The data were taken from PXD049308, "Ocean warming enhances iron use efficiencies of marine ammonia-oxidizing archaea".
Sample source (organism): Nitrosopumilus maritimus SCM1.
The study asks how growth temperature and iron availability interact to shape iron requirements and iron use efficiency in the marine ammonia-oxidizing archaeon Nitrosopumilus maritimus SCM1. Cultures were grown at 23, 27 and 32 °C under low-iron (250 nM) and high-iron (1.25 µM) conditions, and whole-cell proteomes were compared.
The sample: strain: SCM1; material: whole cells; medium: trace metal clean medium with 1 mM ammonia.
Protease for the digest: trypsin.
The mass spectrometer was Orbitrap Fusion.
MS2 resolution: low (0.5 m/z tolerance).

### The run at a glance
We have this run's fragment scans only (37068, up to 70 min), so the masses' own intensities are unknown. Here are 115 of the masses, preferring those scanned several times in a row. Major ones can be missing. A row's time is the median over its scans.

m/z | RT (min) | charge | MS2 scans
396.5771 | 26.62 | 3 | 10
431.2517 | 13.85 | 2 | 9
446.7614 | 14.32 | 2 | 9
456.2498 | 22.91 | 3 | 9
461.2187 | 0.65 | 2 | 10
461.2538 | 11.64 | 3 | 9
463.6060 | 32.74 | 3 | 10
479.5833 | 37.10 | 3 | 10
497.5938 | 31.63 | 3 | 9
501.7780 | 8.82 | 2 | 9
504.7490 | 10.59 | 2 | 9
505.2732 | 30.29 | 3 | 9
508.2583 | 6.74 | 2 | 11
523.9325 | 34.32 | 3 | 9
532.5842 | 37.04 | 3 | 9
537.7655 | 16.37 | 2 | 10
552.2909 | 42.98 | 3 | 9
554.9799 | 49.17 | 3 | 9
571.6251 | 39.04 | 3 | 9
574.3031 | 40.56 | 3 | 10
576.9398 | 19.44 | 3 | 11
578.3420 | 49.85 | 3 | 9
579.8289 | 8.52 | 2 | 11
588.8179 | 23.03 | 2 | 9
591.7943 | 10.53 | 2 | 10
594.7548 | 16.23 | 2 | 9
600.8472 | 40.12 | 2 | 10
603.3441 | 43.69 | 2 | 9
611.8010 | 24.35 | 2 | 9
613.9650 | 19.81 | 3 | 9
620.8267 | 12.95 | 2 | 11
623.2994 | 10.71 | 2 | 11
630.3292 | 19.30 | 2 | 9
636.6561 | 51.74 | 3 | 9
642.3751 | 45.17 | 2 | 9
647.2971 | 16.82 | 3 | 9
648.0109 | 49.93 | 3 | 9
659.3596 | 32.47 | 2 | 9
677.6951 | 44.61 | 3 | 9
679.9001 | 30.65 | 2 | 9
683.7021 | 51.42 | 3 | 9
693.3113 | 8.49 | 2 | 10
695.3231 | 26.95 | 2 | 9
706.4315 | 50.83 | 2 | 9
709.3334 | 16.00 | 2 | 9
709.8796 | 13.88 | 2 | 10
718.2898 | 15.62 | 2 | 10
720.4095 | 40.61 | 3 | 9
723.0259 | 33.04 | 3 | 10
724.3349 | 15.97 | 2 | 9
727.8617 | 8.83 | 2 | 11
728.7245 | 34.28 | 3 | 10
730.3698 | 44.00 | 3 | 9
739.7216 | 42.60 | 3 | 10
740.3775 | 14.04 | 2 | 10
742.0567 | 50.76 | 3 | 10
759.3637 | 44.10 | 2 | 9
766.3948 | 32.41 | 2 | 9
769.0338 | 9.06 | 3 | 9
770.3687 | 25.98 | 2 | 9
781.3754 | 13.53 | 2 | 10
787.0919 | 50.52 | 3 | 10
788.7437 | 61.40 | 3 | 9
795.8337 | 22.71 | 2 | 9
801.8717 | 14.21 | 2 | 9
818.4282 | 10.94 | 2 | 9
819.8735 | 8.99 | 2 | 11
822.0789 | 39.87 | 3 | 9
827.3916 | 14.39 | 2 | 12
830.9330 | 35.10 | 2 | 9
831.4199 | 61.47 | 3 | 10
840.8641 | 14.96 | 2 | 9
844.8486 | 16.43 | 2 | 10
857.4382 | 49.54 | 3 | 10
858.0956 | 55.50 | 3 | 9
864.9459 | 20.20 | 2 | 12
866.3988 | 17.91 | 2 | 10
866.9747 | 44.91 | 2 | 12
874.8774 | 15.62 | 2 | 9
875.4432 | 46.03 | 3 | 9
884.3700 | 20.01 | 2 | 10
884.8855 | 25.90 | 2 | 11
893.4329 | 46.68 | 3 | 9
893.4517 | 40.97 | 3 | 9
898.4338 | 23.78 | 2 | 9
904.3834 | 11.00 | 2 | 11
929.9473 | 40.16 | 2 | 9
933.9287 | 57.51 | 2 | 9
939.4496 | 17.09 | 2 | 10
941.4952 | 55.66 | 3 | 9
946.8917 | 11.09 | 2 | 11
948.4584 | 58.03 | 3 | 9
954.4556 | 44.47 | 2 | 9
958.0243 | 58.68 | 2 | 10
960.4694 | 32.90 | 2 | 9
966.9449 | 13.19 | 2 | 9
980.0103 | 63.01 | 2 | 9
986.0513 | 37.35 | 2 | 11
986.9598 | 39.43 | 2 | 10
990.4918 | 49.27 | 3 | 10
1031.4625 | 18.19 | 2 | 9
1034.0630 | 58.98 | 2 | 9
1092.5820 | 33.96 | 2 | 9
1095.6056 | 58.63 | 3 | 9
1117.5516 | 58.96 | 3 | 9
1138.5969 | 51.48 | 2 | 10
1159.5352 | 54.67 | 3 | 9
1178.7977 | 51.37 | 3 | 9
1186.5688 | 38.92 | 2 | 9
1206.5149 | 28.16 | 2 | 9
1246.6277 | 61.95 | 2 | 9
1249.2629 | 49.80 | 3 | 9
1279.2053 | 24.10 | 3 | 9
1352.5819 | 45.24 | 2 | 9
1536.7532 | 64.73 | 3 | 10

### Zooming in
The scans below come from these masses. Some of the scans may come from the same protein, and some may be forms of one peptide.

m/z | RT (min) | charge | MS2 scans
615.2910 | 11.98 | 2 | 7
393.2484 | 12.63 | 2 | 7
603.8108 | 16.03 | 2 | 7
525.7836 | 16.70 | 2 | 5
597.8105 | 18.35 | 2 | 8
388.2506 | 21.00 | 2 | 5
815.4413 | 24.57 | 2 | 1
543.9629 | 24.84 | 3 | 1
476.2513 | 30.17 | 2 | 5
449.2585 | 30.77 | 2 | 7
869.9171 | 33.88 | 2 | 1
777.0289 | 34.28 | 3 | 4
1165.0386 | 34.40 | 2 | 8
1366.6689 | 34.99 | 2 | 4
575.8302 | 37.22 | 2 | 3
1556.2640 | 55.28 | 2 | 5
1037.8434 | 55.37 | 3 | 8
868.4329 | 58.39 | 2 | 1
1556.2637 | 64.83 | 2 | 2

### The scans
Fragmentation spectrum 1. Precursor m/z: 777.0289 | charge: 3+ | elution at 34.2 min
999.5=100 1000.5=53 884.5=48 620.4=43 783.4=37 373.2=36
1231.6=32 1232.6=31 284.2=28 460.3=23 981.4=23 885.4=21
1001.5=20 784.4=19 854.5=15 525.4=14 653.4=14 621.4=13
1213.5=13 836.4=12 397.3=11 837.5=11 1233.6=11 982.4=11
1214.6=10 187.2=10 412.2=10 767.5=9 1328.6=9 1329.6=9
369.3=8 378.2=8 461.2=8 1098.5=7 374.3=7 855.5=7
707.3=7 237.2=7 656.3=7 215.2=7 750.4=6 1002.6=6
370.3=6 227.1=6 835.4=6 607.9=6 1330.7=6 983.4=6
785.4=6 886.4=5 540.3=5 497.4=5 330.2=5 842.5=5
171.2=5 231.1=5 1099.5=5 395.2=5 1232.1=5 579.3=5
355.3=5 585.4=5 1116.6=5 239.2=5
Match: IGLLQQNSFDDVDTYC(cam)SPEK (prob. 0.99)
Fragment ions:
373.2: y3
187.2: y3^2
460.3: y4
620.4: y5
783.4: y6
884.5: y7
999.5: y8
1098.5: y9
1213.5: y10
1328.6: y11
171.2: b2
284.2: b3
397.3: b4
525.4: b5
653.4: b6
767.5: b7
854.5: b8
1116.6: b10
1231.6: b11
355.3: y3-H2O
981.4: y8-H2O
750.4: b7-NH3
836.4: b8-H2O
369.3: a4
497.4: a5
374.3: y3 iso1
461.2: y4 iso1
621.4: y5 iso1
784.4: y6 iso1
885.4: y7 iso1
1000.5: y8 iso1
1099.5: y9 iso1
1214.6: y10 iso1
1329.6: y11 iso1

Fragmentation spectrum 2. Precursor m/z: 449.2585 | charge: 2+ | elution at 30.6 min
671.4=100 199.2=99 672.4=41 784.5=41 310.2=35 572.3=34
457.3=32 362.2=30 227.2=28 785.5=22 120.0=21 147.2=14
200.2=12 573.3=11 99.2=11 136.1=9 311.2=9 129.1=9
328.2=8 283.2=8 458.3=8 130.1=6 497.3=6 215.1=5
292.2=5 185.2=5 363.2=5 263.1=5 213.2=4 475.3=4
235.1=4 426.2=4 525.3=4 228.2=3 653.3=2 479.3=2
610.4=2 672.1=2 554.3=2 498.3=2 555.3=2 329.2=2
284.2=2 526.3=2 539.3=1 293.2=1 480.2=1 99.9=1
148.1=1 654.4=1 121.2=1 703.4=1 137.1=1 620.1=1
Match: LLVDFYK (prob. 0.99)
Fragment ions:
147.2: y1
310.2: y2
457.3: y3
572.3: y4
671.4: y5
784.5: y6
227.2: b2
129.1: y1-H2O
292.2: y2-H2O
653.3: y5-H2O
199.2: a2
120.0: imm(F)
136.1: imm(Y)
458.3: y3 iso1
573.3: y4 iso1
785.5: y6 iso1

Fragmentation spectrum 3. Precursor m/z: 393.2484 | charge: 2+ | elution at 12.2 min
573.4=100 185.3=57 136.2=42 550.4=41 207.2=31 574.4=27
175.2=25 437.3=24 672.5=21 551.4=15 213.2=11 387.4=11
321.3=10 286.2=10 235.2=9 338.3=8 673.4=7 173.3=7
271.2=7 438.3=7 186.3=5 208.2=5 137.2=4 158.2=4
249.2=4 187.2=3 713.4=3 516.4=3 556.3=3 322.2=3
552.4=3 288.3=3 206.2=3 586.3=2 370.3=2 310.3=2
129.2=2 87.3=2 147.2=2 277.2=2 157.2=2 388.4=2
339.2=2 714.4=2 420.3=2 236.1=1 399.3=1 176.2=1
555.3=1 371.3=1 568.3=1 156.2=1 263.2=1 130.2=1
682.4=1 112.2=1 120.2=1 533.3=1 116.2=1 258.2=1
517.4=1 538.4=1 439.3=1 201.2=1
Match: LVGEVIR (prob. 0.99)
Fragment ions:
175.2: y1
288.3: y2
387.4: y3
516.4: y4
573.4: y5
672.5: y6
213.2: b2
158.2: y1-NH3
271.2: y2-NH3
370.3: y3-NH3
556.3: y5-NH3
185.3: a2
388.4: y3 iso1
517.4: y4 iso1
574.4: y5 iso1
673.4: y6 iso1

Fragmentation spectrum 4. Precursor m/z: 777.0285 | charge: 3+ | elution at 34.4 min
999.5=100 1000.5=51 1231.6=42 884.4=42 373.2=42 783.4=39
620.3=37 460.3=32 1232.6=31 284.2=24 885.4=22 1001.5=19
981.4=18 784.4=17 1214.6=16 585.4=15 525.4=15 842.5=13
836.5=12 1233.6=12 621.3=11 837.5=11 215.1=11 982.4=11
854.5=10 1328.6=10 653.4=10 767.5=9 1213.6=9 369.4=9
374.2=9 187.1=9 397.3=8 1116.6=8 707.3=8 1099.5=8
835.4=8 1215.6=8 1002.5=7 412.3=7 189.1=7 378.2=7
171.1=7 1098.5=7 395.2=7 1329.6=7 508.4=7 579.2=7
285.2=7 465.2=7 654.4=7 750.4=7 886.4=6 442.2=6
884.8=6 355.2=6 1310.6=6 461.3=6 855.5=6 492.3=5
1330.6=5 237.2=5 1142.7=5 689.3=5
Same precursor as scan 1 and at about the same time. Shared peaks include that scan's y3^2, y4, y5, y6, y7, y8, y9 and y11.
Match: IGLLQQNSFDDVDTYC(cam)SPEK (prob. 0.99)
Fragment ions:
373.2: y3
187.1: y3^2
460.3: y4
620.3: y5
783.4: y6
884.4: y7
999.5: y8
1098.5: y9
1328.6: y11
171.1: b2
284.2: b3
397.3: b4
525.4: b5
653.4: b6
767.5: b7
854.5: b8
1116.6: b10
1231.6: b11
355.2: y3-H2O
442.2: y4-H2O
981.4: y8-H2O
1310.6: y11-H2O
508.4: b5-NH3
750.4: b7-NH3
836.5: b8-H2O
1214.6: b11-NH3
369.4: a4
1213.6: y10 or b11-H2O
374.2: y3 iso1
461.3: y4 iso1
621.3: y5 iso1
784.4: y6 iso1
1000.5: y8 iso1
1215.6: b11-NH3 iso1
1232.6: b11 iso1
1329.6: y11 iso1

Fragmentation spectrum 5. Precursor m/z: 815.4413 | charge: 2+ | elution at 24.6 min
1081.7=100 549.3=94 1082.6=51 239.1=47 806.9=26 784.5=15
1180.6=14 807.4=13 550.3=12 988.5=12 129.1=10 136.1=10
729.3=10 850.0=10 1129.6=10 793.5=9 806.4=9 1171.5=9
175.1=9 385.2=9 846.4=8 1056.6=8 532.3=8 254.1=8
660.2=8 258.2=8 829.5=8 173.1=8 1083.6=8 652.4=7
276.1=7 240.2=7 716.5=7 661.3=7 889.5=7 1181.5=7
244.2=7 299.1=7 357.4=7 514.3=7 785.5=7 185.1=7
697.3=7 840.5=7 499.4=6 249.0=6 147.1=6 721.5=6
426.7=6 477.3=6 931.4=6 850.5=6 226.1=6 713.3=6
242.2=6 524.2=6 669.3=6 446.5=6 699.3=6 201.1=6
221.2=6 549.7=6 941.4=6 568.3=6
Match: NRYDPTVPLLTGQR (prob. 0.90)
Fragment ions:
175.1: y1
784.5: y7
1081.7: y10
549.3: b4
846.4: b7
1056.6: b9
669.3: y6-H2O
254.1: b2-NH3
532.3: b4-NH3
729.3: b6-H2O
829.5: b7-NH3
806.4: precursor-H2O^2
136.1: imm(Y)
785.5: y7 iso1
1082.6: y10 iso1

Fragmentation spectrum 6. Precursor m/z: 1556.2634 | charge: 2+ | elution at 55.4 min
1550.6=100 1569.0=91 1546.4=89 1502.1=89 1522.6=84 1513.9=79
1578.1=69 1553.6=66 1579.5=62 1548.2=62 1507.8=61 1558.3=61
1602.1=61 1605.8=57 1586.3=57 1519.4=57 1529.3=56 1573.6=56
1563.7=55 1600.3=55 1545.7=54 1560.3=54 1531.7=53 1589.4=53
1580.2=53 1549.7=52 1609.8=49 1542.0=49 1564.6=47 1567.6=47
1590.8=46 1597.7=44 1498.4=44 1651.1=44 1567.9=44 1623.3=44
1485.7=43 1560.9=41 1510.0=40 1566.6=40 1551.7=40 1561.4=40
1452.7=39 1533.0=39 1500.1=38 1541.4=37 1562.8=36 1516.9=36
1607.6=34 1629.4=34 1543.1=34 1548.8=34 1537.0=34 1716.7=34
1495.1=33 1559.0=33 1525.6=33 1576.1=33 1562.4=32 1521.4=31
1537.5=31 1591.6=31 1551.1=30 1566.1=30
Match: ISNLVSEGDYDLETVLATTEGEGETVELK (prob. 0.60); or something else (prob. 0.40)
Fragment ions: no assignments

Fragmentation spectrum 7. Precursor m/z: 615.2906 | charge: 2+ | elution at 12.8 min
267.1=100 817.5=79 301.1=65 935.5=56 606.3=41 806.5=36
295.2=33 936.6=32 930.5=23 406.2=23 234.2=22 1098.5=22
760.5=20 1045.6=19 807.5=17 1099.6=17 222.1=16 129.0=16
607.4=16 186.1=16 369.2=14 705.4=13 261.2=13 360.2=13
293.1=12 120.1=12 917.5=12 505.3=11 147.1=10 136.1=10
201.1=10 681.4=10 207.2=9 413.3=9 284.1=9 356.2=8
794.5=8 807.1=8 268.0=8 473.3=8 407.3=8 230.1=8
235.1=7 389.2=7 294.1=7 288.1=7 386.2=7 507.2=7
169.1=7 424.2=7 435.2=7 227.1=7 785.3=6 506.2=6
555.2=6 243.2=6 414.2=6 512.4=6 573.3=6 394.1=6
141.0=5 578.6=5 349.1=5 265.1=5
Match: MYETVTVGDSK (prob. 0.99)
Fragment ions:
147.1: y1
234.2: y2
349.1: y3
406.2: y4
505.3: y5
705.4: y7
806.5: y8
935.5: y9
1098.5: y10
295.2: b2
424.2: b3
389.2: y4-NH3
917.5: y9-H2O
507.2: b4-H2O
267.1: a2
136.1: imm(Y)
407.3: y4 iso1
936.6: y9 iso1
1099.6: y10 iso1

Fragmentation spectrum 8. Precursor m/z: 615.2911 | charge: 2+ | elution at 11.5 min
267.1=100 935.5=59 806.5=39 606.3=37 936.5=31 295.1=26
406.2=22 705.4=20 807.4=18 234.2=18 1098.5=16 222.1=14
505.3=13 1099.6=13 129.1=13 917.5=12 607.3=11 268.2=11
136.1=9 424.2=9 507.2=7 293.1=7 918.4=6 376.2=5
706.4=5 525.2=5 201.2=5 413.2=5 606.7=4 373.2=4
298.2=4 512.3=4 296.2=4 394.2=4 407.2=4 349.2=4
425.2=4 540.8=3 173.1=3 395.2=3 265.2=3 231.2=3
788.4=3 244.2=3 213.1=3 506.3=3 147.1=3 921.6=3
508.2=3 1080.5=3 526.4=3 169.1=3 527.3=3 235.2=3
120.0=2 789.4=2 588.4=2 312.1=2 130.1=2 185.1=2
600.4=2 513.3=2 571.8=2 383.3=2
Same precursor as scan 7. Recurring here: scan 7's y2, y3, y4, y5, y7, y8, y9 and y10.
Match: MYETVTVGDSK (prob. 0.99)
Fragment ions:
147.1: y1
234.2: y2
349.2: y3
406.2: y4
505.3: y5
705.4: y7
806.5: y8
935.5: y9
1098.5: y10
295.1: b2
424.2: b3
525.2: b4
129.1: y1-H2O
588.4: y6-H2O
788.4: y8-H2O
917.5: y9-H2O
1080.5: y10-H2O
507.2: b4-H2O
267.1: a2
136.1: imm(Y)
407.2: y4 iso1
425.2: b3 iso1
506.3: y5 iso1
706.4: y7 iso1
807.4: y8 iso1
936.5: y9 iso1
1099.6: y10 iso1

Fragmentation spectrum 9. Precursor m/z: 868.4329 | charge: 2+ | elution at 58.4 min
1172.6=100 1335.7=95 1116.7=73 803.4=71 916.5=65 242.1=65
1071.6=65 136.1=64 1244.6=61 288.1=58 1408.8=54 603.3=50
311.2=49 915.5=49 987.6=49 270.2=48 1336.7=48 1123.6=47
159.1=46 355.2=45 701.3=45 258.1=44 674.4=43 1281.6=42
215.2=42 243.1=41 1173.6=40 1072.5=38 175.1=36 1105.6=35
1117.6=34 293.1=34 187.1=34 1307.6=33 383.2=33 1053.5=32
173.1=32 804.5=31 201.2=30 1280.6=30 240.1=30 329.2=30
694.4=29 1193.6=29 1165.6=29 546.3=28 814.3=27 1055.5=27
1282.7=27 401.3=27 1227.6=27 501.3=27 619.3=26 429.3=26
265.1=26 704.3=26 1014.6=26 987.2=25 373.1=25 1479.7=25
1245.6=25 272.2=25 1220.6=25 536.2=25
Match: EASIYTGVTIAEYYR (prob. 0.99)
Fragment ions:
175.1: y1
501.3: y3
701.3: y5
814.3: y6
915.5: y7
1014.6: y8
1071.6: y9
1172.6: y10
1335.7: y11
201.2: b2
288.1: b3
401.3: b4
270.2: b3-H2O
383.2: b4-H2O
546.3: b5-H2O
704.3: b7-H2O
803.4: b8-H2O
173.1: a2
373.1: a4
694.4: a7
536.2: a5 or y9^2
136.1: imm(Y)
804.5: b8-H2O iso1
1072.5: y9 iso1
1173.6: y10 iso1
1336.7: y11 iso1

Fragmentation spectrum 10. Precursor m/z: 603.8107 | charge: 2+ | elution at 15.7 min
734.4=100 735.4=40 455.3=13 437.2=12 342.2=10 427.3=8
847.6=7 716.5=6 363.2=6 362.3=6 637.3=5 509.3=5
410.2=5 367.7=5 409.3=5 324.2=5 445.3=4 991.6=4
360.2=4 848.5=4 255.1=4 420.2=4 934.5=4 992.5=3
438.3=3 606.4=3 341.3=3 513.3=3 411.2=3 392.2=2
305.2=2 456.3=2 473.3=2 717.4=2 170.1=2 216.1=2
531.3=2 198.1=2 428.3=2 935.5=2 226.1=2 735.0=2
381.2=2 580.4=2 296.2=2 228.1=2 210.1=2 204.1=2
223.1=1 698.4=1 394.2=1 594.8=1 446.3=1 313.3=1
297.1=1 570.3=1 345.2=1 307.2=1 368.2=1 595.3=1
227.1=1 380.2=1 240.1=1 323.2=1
Match: GGTGSIPGAFGTGK (prob. 0.99)
Fragment ions:
305.2: y3
362.3: y4
509.3: y5
580.4: y6
637.3: y7
734.4: y8
367.7: y8^2
847.6: y9
934.5: y10
991.6: y11
216.1: b3
360.2: b5
473.3: b6
716.5: y8-H2O
198.1: b3-H2O
255.1: b4-H2O
342.2: b5-H2O
455.3: b6-H2O
445.3: a6
848.5: y9 iso1
935.5: y10 iso1

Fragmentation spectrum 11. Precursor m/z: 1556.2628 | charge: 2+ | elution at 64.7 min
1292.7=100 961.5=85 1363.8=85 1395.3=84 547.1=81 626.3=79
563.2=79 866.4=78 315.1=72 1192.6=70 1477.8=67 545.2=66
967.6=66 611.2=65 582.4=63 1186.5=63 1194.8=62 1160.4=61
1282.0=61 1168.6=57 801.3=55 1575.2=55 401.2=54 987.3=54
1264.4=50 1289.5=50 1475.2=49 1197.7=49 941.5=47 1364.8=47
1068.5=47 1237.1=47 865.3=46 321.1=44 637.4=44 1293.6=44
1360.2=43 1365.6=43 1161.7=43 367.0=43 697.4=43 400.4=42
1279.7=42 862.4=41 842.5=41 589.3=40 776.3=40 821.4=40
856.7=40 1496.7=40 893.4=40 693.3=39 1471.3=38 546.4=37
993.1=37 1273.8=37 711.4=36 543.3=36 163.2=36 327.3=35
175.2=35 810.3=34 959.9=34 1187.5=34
Match: ISNLVSEGDYDLETVLATTEGEGETVELK (prob. 0.60); or something else (prob. 0.40)
Fragment ions:
589.3: y5
961.5: y9
1292.7: y12
1363.8: y13
315.1: b3
1293.6: y12 iso1
1364.8: y13 iso1

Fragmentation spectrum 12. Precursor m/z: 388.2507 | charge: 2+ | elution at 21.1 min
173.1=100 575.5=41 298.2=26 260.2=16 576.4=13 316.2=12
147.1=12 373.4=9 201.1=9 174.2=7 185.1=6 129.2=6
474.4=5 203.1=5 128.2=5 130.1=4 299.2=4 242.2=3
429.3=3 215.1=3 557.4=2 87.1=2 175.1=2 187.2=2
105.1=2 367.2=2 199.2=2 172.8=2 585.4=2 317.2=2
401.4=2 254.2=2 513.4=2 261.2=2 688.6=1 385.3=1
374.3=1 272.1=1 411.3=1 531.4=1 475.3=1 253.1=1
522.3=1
Match: SITTLLK (prob. 0.99)
Fragment ions:
147.1: y1
260.2: y2
373.4: y3
474.4: y4
575.5: y5
201.1: b2
129.2: y1-H2O
242.2: y2-H2O
557.4: y5-H2O
173.1: a2
374.3: y3 iso1
475.3: y4 iso1
576.4: y5 iso1

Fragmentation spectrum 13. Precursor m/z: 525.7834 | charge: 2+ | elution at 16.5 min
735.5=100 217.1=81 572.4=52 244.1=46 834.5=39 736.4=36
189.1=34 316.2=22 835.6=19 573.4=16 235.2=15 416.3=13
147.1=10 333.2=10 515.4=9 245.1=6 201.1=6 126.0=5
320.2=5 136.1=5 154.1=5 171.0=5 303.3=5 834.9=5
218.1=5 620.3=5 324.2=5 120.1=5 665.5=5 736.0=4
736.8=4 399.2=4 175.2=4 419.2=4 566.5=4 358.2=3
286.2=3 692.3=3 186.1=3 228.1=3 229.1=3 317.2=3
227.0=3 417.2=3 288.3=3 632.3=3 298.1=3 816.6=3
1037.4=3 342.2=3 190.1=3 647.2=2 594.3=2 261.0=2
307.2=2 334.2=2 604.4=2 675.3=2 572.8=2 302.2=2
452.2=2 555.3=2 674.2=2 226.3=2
Match: SEVYGVLQR (prob. 0.99)
Fragment ions:
175.2: y1
303.3: y2
416.3: y3
515.4: y4
572.4: y5
735.5: y6
834.5: y7
217.1: b2
316.2: b3
286.2: y2-NH3
399.2: y3-NH3
816.6: y7-H2O
298.1: b3-H2O
189.1: a2
136.1: imm(Y)
417.2: y3 iso1

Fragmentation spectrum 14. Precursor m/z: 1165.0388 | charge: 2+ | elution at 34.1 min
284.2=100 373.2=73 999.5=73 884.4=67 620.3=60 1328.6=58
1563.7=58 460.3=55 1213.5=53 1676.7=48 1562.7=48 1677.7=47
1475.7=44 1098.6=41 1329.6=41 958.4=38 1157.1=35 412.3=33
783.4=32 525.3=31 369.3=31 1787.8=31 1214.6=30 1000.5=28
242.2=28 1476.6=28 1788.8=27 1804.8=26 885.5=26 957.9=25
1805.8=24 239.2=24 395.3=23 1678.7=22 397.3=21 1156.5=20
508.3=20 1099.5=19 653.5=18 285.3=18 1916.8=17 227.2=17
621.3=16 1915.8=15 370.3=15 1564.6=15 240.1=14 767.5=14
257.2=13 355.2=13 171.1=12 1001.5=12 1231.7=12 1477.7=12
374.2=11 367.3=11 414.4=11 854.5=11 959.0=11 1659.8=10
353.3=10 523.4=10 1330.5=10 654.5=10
The same neutral mass as scan 4, at another charge and at about the same time. Shared peaks include scan 4's y3, y4, y5, y6, y7, y8, y9 and y11.
Match: IGLLQQNSFDDVDTYC(cam)SPEK (prob. 0.99)
Fragment ions:
373.2: y3
460.3: y4
620.3: y5
783.4: y6
884.4: y7
999.5: y8
1098.6: y9
1213.5: y10
1328.6: y11
1475.7: y12
1562.7: y13
1676.7: y14
1804.8: y15
171.1: b2
284.2: b3
397.3: b4
525.3: b5
653.5: b6
767.5: b7
854.5: b8
1231.7: b11
355.2: y3-H2O
1659.8: y14-NH3
1787.8: y15-NH3
1915.8: y16-NH3
957.9: y16-H2O^2
508.3: b5-NH3
369.3: a4
374.2: y3 iso1
621.3: y5 iso1
654.5: b6 iso1
885.5: y7 iso1
1000.5: y8 iso1
1214.6: y10 iso1
1329.6: y11 iso1
1476.6: y12 iso1
1677.7: y14 iso1
1788.8: y15-NH3 iso1
1805.8: y15 iso1
1916.8: y16-NH3 iso1

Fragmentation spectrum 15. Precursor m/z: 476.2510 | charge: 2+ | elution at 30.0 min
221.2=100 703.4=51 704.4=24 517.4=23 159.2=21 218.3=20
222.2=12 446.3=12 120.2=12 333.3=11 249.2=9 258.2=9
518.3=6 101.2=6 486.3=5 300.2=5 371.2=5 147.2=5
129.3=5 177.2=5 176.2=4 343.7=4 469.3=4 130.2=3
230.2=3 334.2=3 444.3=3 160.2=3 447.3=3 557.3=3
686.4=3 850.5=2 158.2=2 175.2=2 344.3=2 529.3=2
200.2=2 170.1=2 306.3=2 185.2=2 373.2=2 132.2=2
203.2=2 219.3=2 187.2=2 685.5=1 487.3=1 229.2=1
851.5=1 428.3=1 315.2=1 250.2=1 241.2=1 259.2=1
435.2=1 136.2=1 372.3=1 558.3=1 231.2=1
Match: TFWALDAK (prob. 0.99)
Fragment ions:
147.2: y1
218.3: y2
333.3: y3
446.3: y4
517.4: y5
703.4: y6
850.5: y7
249.2: b2
129.3: y1-H2O
200.2: y2-H2O
686.4: y6-NH3
221.2: a2
120.2: imm(F)
159.2: imm(W)
447.3: y4 iso1
518.3: y5 iso1
704.4: y6 iso1
851.5: y7 iso1

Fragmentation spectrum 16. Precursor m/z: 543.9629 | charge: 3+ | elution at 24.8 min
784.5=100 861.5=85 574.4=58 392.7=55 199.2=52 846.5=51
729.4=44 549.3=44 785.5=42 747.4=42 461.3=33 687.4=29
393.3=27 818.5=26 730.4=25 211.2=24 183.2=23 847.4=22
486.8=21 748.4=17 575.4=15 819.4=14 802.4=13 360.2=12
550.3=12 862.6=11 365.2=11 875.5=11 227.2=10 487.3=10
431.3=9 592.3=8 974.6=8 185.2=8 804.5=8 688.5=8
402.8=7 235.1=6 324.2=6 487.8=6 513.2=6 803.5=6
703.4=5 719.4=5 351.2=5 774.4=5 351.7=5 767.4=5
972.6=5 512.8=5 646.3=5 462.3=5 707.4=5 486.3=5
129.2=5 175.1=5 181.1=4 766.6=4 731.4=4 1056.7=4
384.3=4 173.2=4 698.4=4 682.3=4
Same neutral mass as scan 5, at another charge and at about the same time. Recurring here: that scan's b4, b7, b9, y1 and y7.
Match: NRYDPTVPLLTGQR (prob. 0.99)
Fragment ions:
175.1: y1
360.2: y3
461.3: y4
574.4: y5
687.4: y6
784.5: y7
392.7: y7^2
549.3: b4
646.3: b5
747.4: b6
846.5: b7
1056.7: b9
729.4: b6-H2O
462.3: y4 iso1
550.3: b4 iso1
575.4: y5 iso1
688.5: y6 iso1
748.4: b6 iso1
785.5: y7 iso1
847.4: b7 iso1

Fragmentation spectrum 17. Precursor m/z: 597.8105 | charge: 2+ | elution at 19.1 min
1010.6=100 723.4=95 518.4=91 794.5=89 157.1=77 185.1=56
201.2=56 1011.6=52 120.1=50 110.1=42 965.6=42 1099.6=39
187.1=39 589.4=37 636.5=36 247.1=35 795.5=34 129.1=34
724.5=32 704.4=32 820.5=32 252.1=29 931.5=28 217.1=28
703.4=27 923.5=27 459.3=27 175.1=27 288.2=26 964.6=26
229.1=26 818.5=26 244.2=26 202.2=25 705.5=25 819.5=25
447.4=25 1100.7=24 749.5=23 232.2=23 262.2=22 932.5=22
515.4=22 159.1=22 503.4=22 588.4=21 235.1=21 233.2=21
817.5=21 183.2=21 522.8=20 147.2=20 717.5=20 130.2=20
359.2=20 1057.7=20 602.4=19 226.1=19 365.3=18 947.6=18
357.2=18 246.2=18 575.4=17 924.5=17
Match: ALSEASGSFIGR (prob. 0.99)
Fragment ions:
175.1: y1
232.2: y2
636.5: y6
723.4: y7
794.5: y8
923.5: y9
1010.6: y10
185.1: b2
703.4: b8
157.1: a2
244.2: a3
120.1: imm(F)
724.5: y7 iso1
795.5: y8 iso1
924.5: y9 iso1
1011.6: y10 iso1

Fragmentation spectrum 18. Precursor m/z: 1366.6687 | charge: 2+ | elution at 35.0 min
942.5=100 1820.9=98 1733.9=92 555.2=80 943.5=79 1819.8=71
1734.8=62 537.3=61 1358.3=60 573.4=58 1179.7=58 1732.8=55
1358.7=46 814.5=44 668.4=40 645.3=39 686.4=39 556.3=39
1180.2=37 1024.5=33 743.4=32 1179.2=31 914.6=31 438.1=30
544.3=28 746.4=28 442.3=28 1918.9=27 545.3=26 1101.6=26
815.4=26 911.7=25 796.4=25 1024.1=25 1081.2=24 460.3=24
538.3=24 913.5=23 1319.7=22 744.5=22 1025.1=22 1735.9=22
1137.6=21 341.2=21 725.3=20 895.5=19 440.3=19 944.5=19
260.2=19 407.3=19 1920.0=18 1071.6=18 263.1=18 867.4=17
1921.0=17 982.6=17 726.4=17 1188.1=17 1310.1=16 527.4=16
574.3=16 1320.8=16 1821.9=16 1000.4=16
Match: DGSVTLIGAVSPSGGDFTEPVTTHTMR (prob. 0.99)
Fragment ions:
407.3: y3
544.3: y4
645.3: y5
746.4: y6
942.5: y8
1071.6: y9
1319.7: y11
1732.8: y16
1819.8: y17
1918.9: y18
1024.1: y20^2
260.2: b3
460.3: b5
573.4: b6
686.4: b7
743.4: b8
814.5: b9
913.5: b10
1000.4: b11
341.2: b4-H2O
442.3: b5-H2O
555.2: b6-H2O
668.4: b7-H2O
725.3: b8-H2O
796.4: b9-H2O
895.5: b10-H2O
982.6: b11-H2O
556.3: b6-H2O iso1
574.3: b6 iso1
815.4: b9 iso1
1320.8: y11 iso1
1820.9: y17 iso1
1920.0: y18 iso1

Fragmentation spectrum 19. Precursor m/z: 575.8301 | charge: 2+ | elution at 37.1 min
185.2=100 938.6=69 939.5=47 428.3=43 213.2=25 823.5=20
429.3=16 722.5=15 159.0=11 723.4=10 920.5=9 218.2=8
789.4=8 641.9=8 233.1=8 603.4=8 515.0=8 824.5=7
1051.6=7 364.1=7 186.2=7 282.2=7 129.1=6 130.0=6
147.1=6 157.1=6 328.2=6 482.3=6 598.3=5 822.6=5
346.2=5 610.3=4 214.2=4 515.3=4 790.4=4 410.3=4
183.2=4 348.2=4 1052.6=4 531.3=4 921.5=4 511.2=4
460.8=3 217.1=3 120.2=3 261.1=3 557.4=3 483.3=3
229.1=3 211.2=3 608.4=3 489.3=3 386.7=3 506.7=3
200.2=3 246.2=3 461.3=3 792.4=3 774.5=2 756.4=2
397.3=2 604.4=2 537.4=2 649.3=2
Match: VIDTFFPIAK (prob. 0.99)
Fragment ions:
147.1: y1
218.2: y2
428.3: y4
722.5: y6
823.5: y7
938.6: y8
1051.6: y9
213.2: b2
328.2: b3
429.3: b4
723.4: b6
129.1: y1-H2O
200.2: y2-H2O
410.3: y4-H2O
557.4: y5-H2O
920.5: y8-H2O
185.2: a2
792.4: a7
120.2: imm(F)
824.5: y7 iso1
939.5: y8 iso1
1052.6: y9 iso1

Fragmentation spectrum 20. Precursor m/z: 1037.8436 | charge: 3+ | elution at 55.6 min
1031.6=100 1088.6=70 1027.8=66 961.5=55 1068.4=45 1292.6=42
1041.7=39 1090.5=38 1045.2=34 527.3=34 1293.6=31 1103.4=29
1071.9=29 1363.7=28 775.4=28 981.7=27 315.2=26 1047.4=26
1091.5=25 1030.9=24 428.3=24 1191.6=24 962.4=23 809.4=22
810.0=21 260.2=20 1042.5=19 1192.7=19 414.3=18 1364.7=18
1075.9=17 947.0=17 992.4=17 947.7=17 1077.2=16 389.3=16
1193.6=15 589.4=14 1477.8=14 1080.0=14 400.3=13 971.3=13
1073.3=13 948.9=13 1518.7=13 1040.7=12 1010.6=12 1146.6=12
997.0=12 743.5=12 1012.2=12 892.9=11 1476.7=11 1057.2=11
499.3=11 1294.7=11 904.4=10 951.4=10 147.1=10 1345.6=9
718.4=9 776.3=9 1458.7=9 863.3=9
Match: ISNLVSEGDYDLETVLATTEGEGETVELK (prob. 0.99)
Fragment ions:
147.1: y1
260.2: y2
389.3: y3
589.4: y5
718.4: y6
775.4: y7
904.4: y8
961.5: y9
1090.5: y10
1191.6: y11
1292.6: y12
1363.7: y13
1476.7: y14
315.2: b3
428.3: b4
527.3: b5
743.5: b7
1075.9: b20^2
1345.6: y13-H2O
1458.7: y14-H2O
1518.7: b14-H2O
809.4: b15-H2O^2
400.3: a4
499.3: a5
776.3: y7 iso1
962.4: y9 iso1
1091.5: y10 iso1
1192.7: y11 iso1
1293.6: y12 iso1
1364.7: y13 iso1

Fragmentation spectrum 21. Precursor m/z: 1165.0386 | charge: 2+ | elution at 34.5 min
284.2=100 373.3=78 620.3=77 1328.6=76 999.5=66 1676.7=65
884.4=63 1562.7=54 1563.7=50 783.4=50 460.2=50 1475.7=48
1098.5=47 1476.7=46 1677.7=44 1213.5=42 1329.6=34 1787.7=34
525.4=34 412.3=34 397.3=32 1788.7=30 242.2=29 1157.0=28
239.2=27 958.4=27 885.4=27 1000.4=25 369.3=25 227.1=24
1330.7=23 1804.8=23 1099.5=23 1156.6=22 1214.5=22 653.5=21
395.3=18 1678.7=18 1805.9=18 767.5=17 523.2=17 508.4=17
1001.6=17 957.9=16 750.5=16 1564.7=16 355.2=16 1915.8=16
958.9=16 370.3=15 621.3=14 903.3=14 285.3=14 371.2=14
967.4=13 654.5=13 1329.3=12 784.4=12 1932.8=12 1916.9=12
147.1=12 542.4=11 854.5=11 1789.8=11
The same precursor as scan 14 and at about the same time. The peaks in common include that scan's y8, y9, y10, y11, y12, y13, y14 and y15.
Match: IGLLQQNSFDDVDTYC(cam)SPEK (prob. 0.99)
Fragment ions:
147.1: y1
373.3: y3
460.2: y4
620.3: y5
783.4: y6
884.4: y7
999.5: y8
1098.5: y9
1213.5: y10
1328.6: y11
1475.7: y12
1562.7: y13
1676.7: y14
1804.8: y15
1932.8: y16
284.2: b3
397.3: b4
525.4: b5
653.5: b6
767.5: b7
854.5: b8
1001.6: b9
355.2: y3-H2O
1787.7: y15-NH3
1915.8: y16-NH3
957.9: y16-H2O^2
508.4: b5-NH3
750.5: b7-NH3
369.3: a4
621.3: y5 iso1
784.4: y6 iso1
885.4: y7 iso1
1000.4: y8 iso1
1099.5: y9 iso1
1214.5: y10 iso1
1476.7: y12 iso1
1563.7: y13 iso1
1677.7: y14 iso1
1788.7: y15-NH3 iso1
1805.9: y15 iso1
1916.9: y16-NH3 iso1

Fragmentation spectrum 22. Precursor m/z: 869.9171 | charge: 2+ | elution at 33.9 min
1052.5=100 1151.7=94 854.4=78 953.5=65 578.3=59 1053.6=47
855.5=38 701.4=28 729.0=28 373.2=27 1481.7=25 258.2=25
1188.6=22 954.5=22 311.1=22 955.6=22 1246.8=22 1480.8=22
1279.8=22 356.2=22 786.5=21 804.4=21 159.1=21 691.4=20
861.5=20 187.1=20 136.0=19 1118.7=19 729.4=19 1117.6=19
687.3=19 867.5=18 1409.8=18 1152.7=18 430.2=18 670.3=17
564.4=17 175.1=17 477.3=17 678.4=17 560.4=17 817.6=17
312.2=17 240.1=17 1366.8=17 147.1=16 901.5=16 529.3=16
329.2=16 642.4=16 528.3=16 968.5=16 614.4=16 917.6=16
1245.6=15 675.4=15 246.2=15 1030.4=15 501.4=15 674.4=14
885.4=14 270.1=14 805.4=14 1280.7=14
Match: WADSQVVVYIGC(cam)GER (prob. 0.99)
Fragment ions:
175.1: y1
578.3: y5
691.4: y6
854.4: y7
953.5: y8
477.3: y8^2
1052.5: y9
1151.7: y10
1279.8: y11
1366.8: y12
1481.7: y13
258.2: b2
373.2: b3
687.3: b6
786.5: b7
885.4: b8
674.4: y6-NH3
240.1: b2-H2O
670.3: b6-NH3
867.5: b8-H2O
560.4: a5 or y5-H2O
136.0: imm(Y)
855.5: y7 iso1
954.5: y8 iso1
1053.6: y9 iso1
1152.7: y10 iso1
1280.7: y11 iso1

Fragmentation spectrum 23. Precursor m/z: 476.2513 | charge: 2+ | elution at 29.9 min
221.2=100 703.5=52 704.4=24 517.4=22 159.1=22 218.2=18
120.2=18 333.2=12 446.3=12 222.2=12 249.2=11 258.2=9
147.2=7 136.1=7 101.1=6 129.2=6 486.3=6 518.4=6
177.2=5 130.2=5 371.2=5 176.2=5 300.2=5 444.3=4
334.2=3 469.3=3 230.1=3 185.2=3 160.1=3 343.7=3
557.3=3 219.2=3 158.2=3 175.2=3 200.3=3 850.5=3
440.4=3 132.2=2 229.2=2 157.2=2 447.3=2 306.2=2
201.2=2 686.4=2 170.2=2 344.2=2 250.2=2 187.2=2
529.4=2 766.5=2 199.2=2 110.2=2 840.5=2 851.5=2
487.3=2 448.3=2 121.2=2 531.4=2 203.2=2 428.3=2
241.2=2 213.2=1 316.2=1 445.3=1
The same precursor as scan 15 and at about the same time. The peaks in common include that scan's b2, y1, y2, y3, y4, y5, y6 and y7.
Match: TFWALDAK (prob. 0.99)
Fragment ions:
147.2: y1
218.2: y2
333.2: y3
446.3: y4
517.4: y5
703.5: y6
850.5: y7
249.2: b2
129.2: y1-H2O
200.3: y2-H2O
686.4: y6-NH3
221.2: a2
120.2: imm(F)
159.1: imm(W)
447.3: y4 iso1
518.4: y5 iso1
704.4: y6 iso1
851.5: y7 iso1

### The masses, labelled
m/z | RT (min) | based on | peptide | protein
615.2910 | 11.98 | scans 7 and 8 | MYETVTVGDSK | atpA
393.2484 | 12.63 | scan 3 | LVGEVIR | atpA
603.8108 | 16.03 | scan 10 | GGTGSIPGAFGTGK | atpA
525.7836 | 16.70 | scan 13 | SEVYGVLQR | atpA
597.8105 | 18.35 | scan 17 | ALSEASGSFIGR | atpA
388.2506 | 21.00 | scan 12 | SITTLLK | atpA
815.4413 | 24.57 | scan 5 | NRYDPTVPLLTGQR | atpA
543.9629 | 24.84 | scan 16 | NRYDPTVPLLTGQR | atpA
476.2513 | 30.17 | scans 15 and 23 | TFWALDAK | atpA
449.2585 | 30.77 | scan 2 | LLVDFYK | atpA
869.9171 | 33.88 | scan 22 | WADSQVVVYIGC(cam)GER | atpA
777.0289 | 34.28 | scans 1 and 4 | IGLLQQNSFDDVDTYC(cam)SPEK | atpA
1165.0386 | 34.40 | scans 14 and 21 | IGLLQQNSFDDVDTYC(cam)SPEK | atpA
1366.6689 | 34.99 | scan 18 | DGSVTLIGAVSPSGGDFTEPVTTHTMR | atpA
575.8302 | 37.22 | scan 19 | VIDTFFPIAK | atpA
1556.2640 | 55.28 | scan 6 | ISNLVSEGDYDLETVLATTEGEGETVELK (uncertain) | atpA, if the peptide is right
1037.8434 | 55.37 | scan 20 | ISNLVSEGDYDLETVLATTEGEGETVELK | atpA
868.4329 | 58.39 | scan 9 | EASIYTGVTIAEYYR | atpA
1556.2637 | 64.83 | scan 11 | ISNLVSEGDYDLETVLATTEGEGETVELK (uncertain) | atpA, if the peptide is right

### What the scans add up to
- Scans 1, 2, 3, 4, 5, 7, 8, 9, 10, 12, 13, 14, 15, 16, 17, 18, 19, 20, 21, 22 and 23: 15 peptides of A-type ATP synthase subunit A (atpA, A9A2R0). These scans cover residues 25-42, 94-105, 160-188, 203-240, 250-264, 306-320, 383-409, 413-420, 460-468, 500-519, 526-532 and 552-558 of its 592 residues. Scans 6 and 11 may belong here too.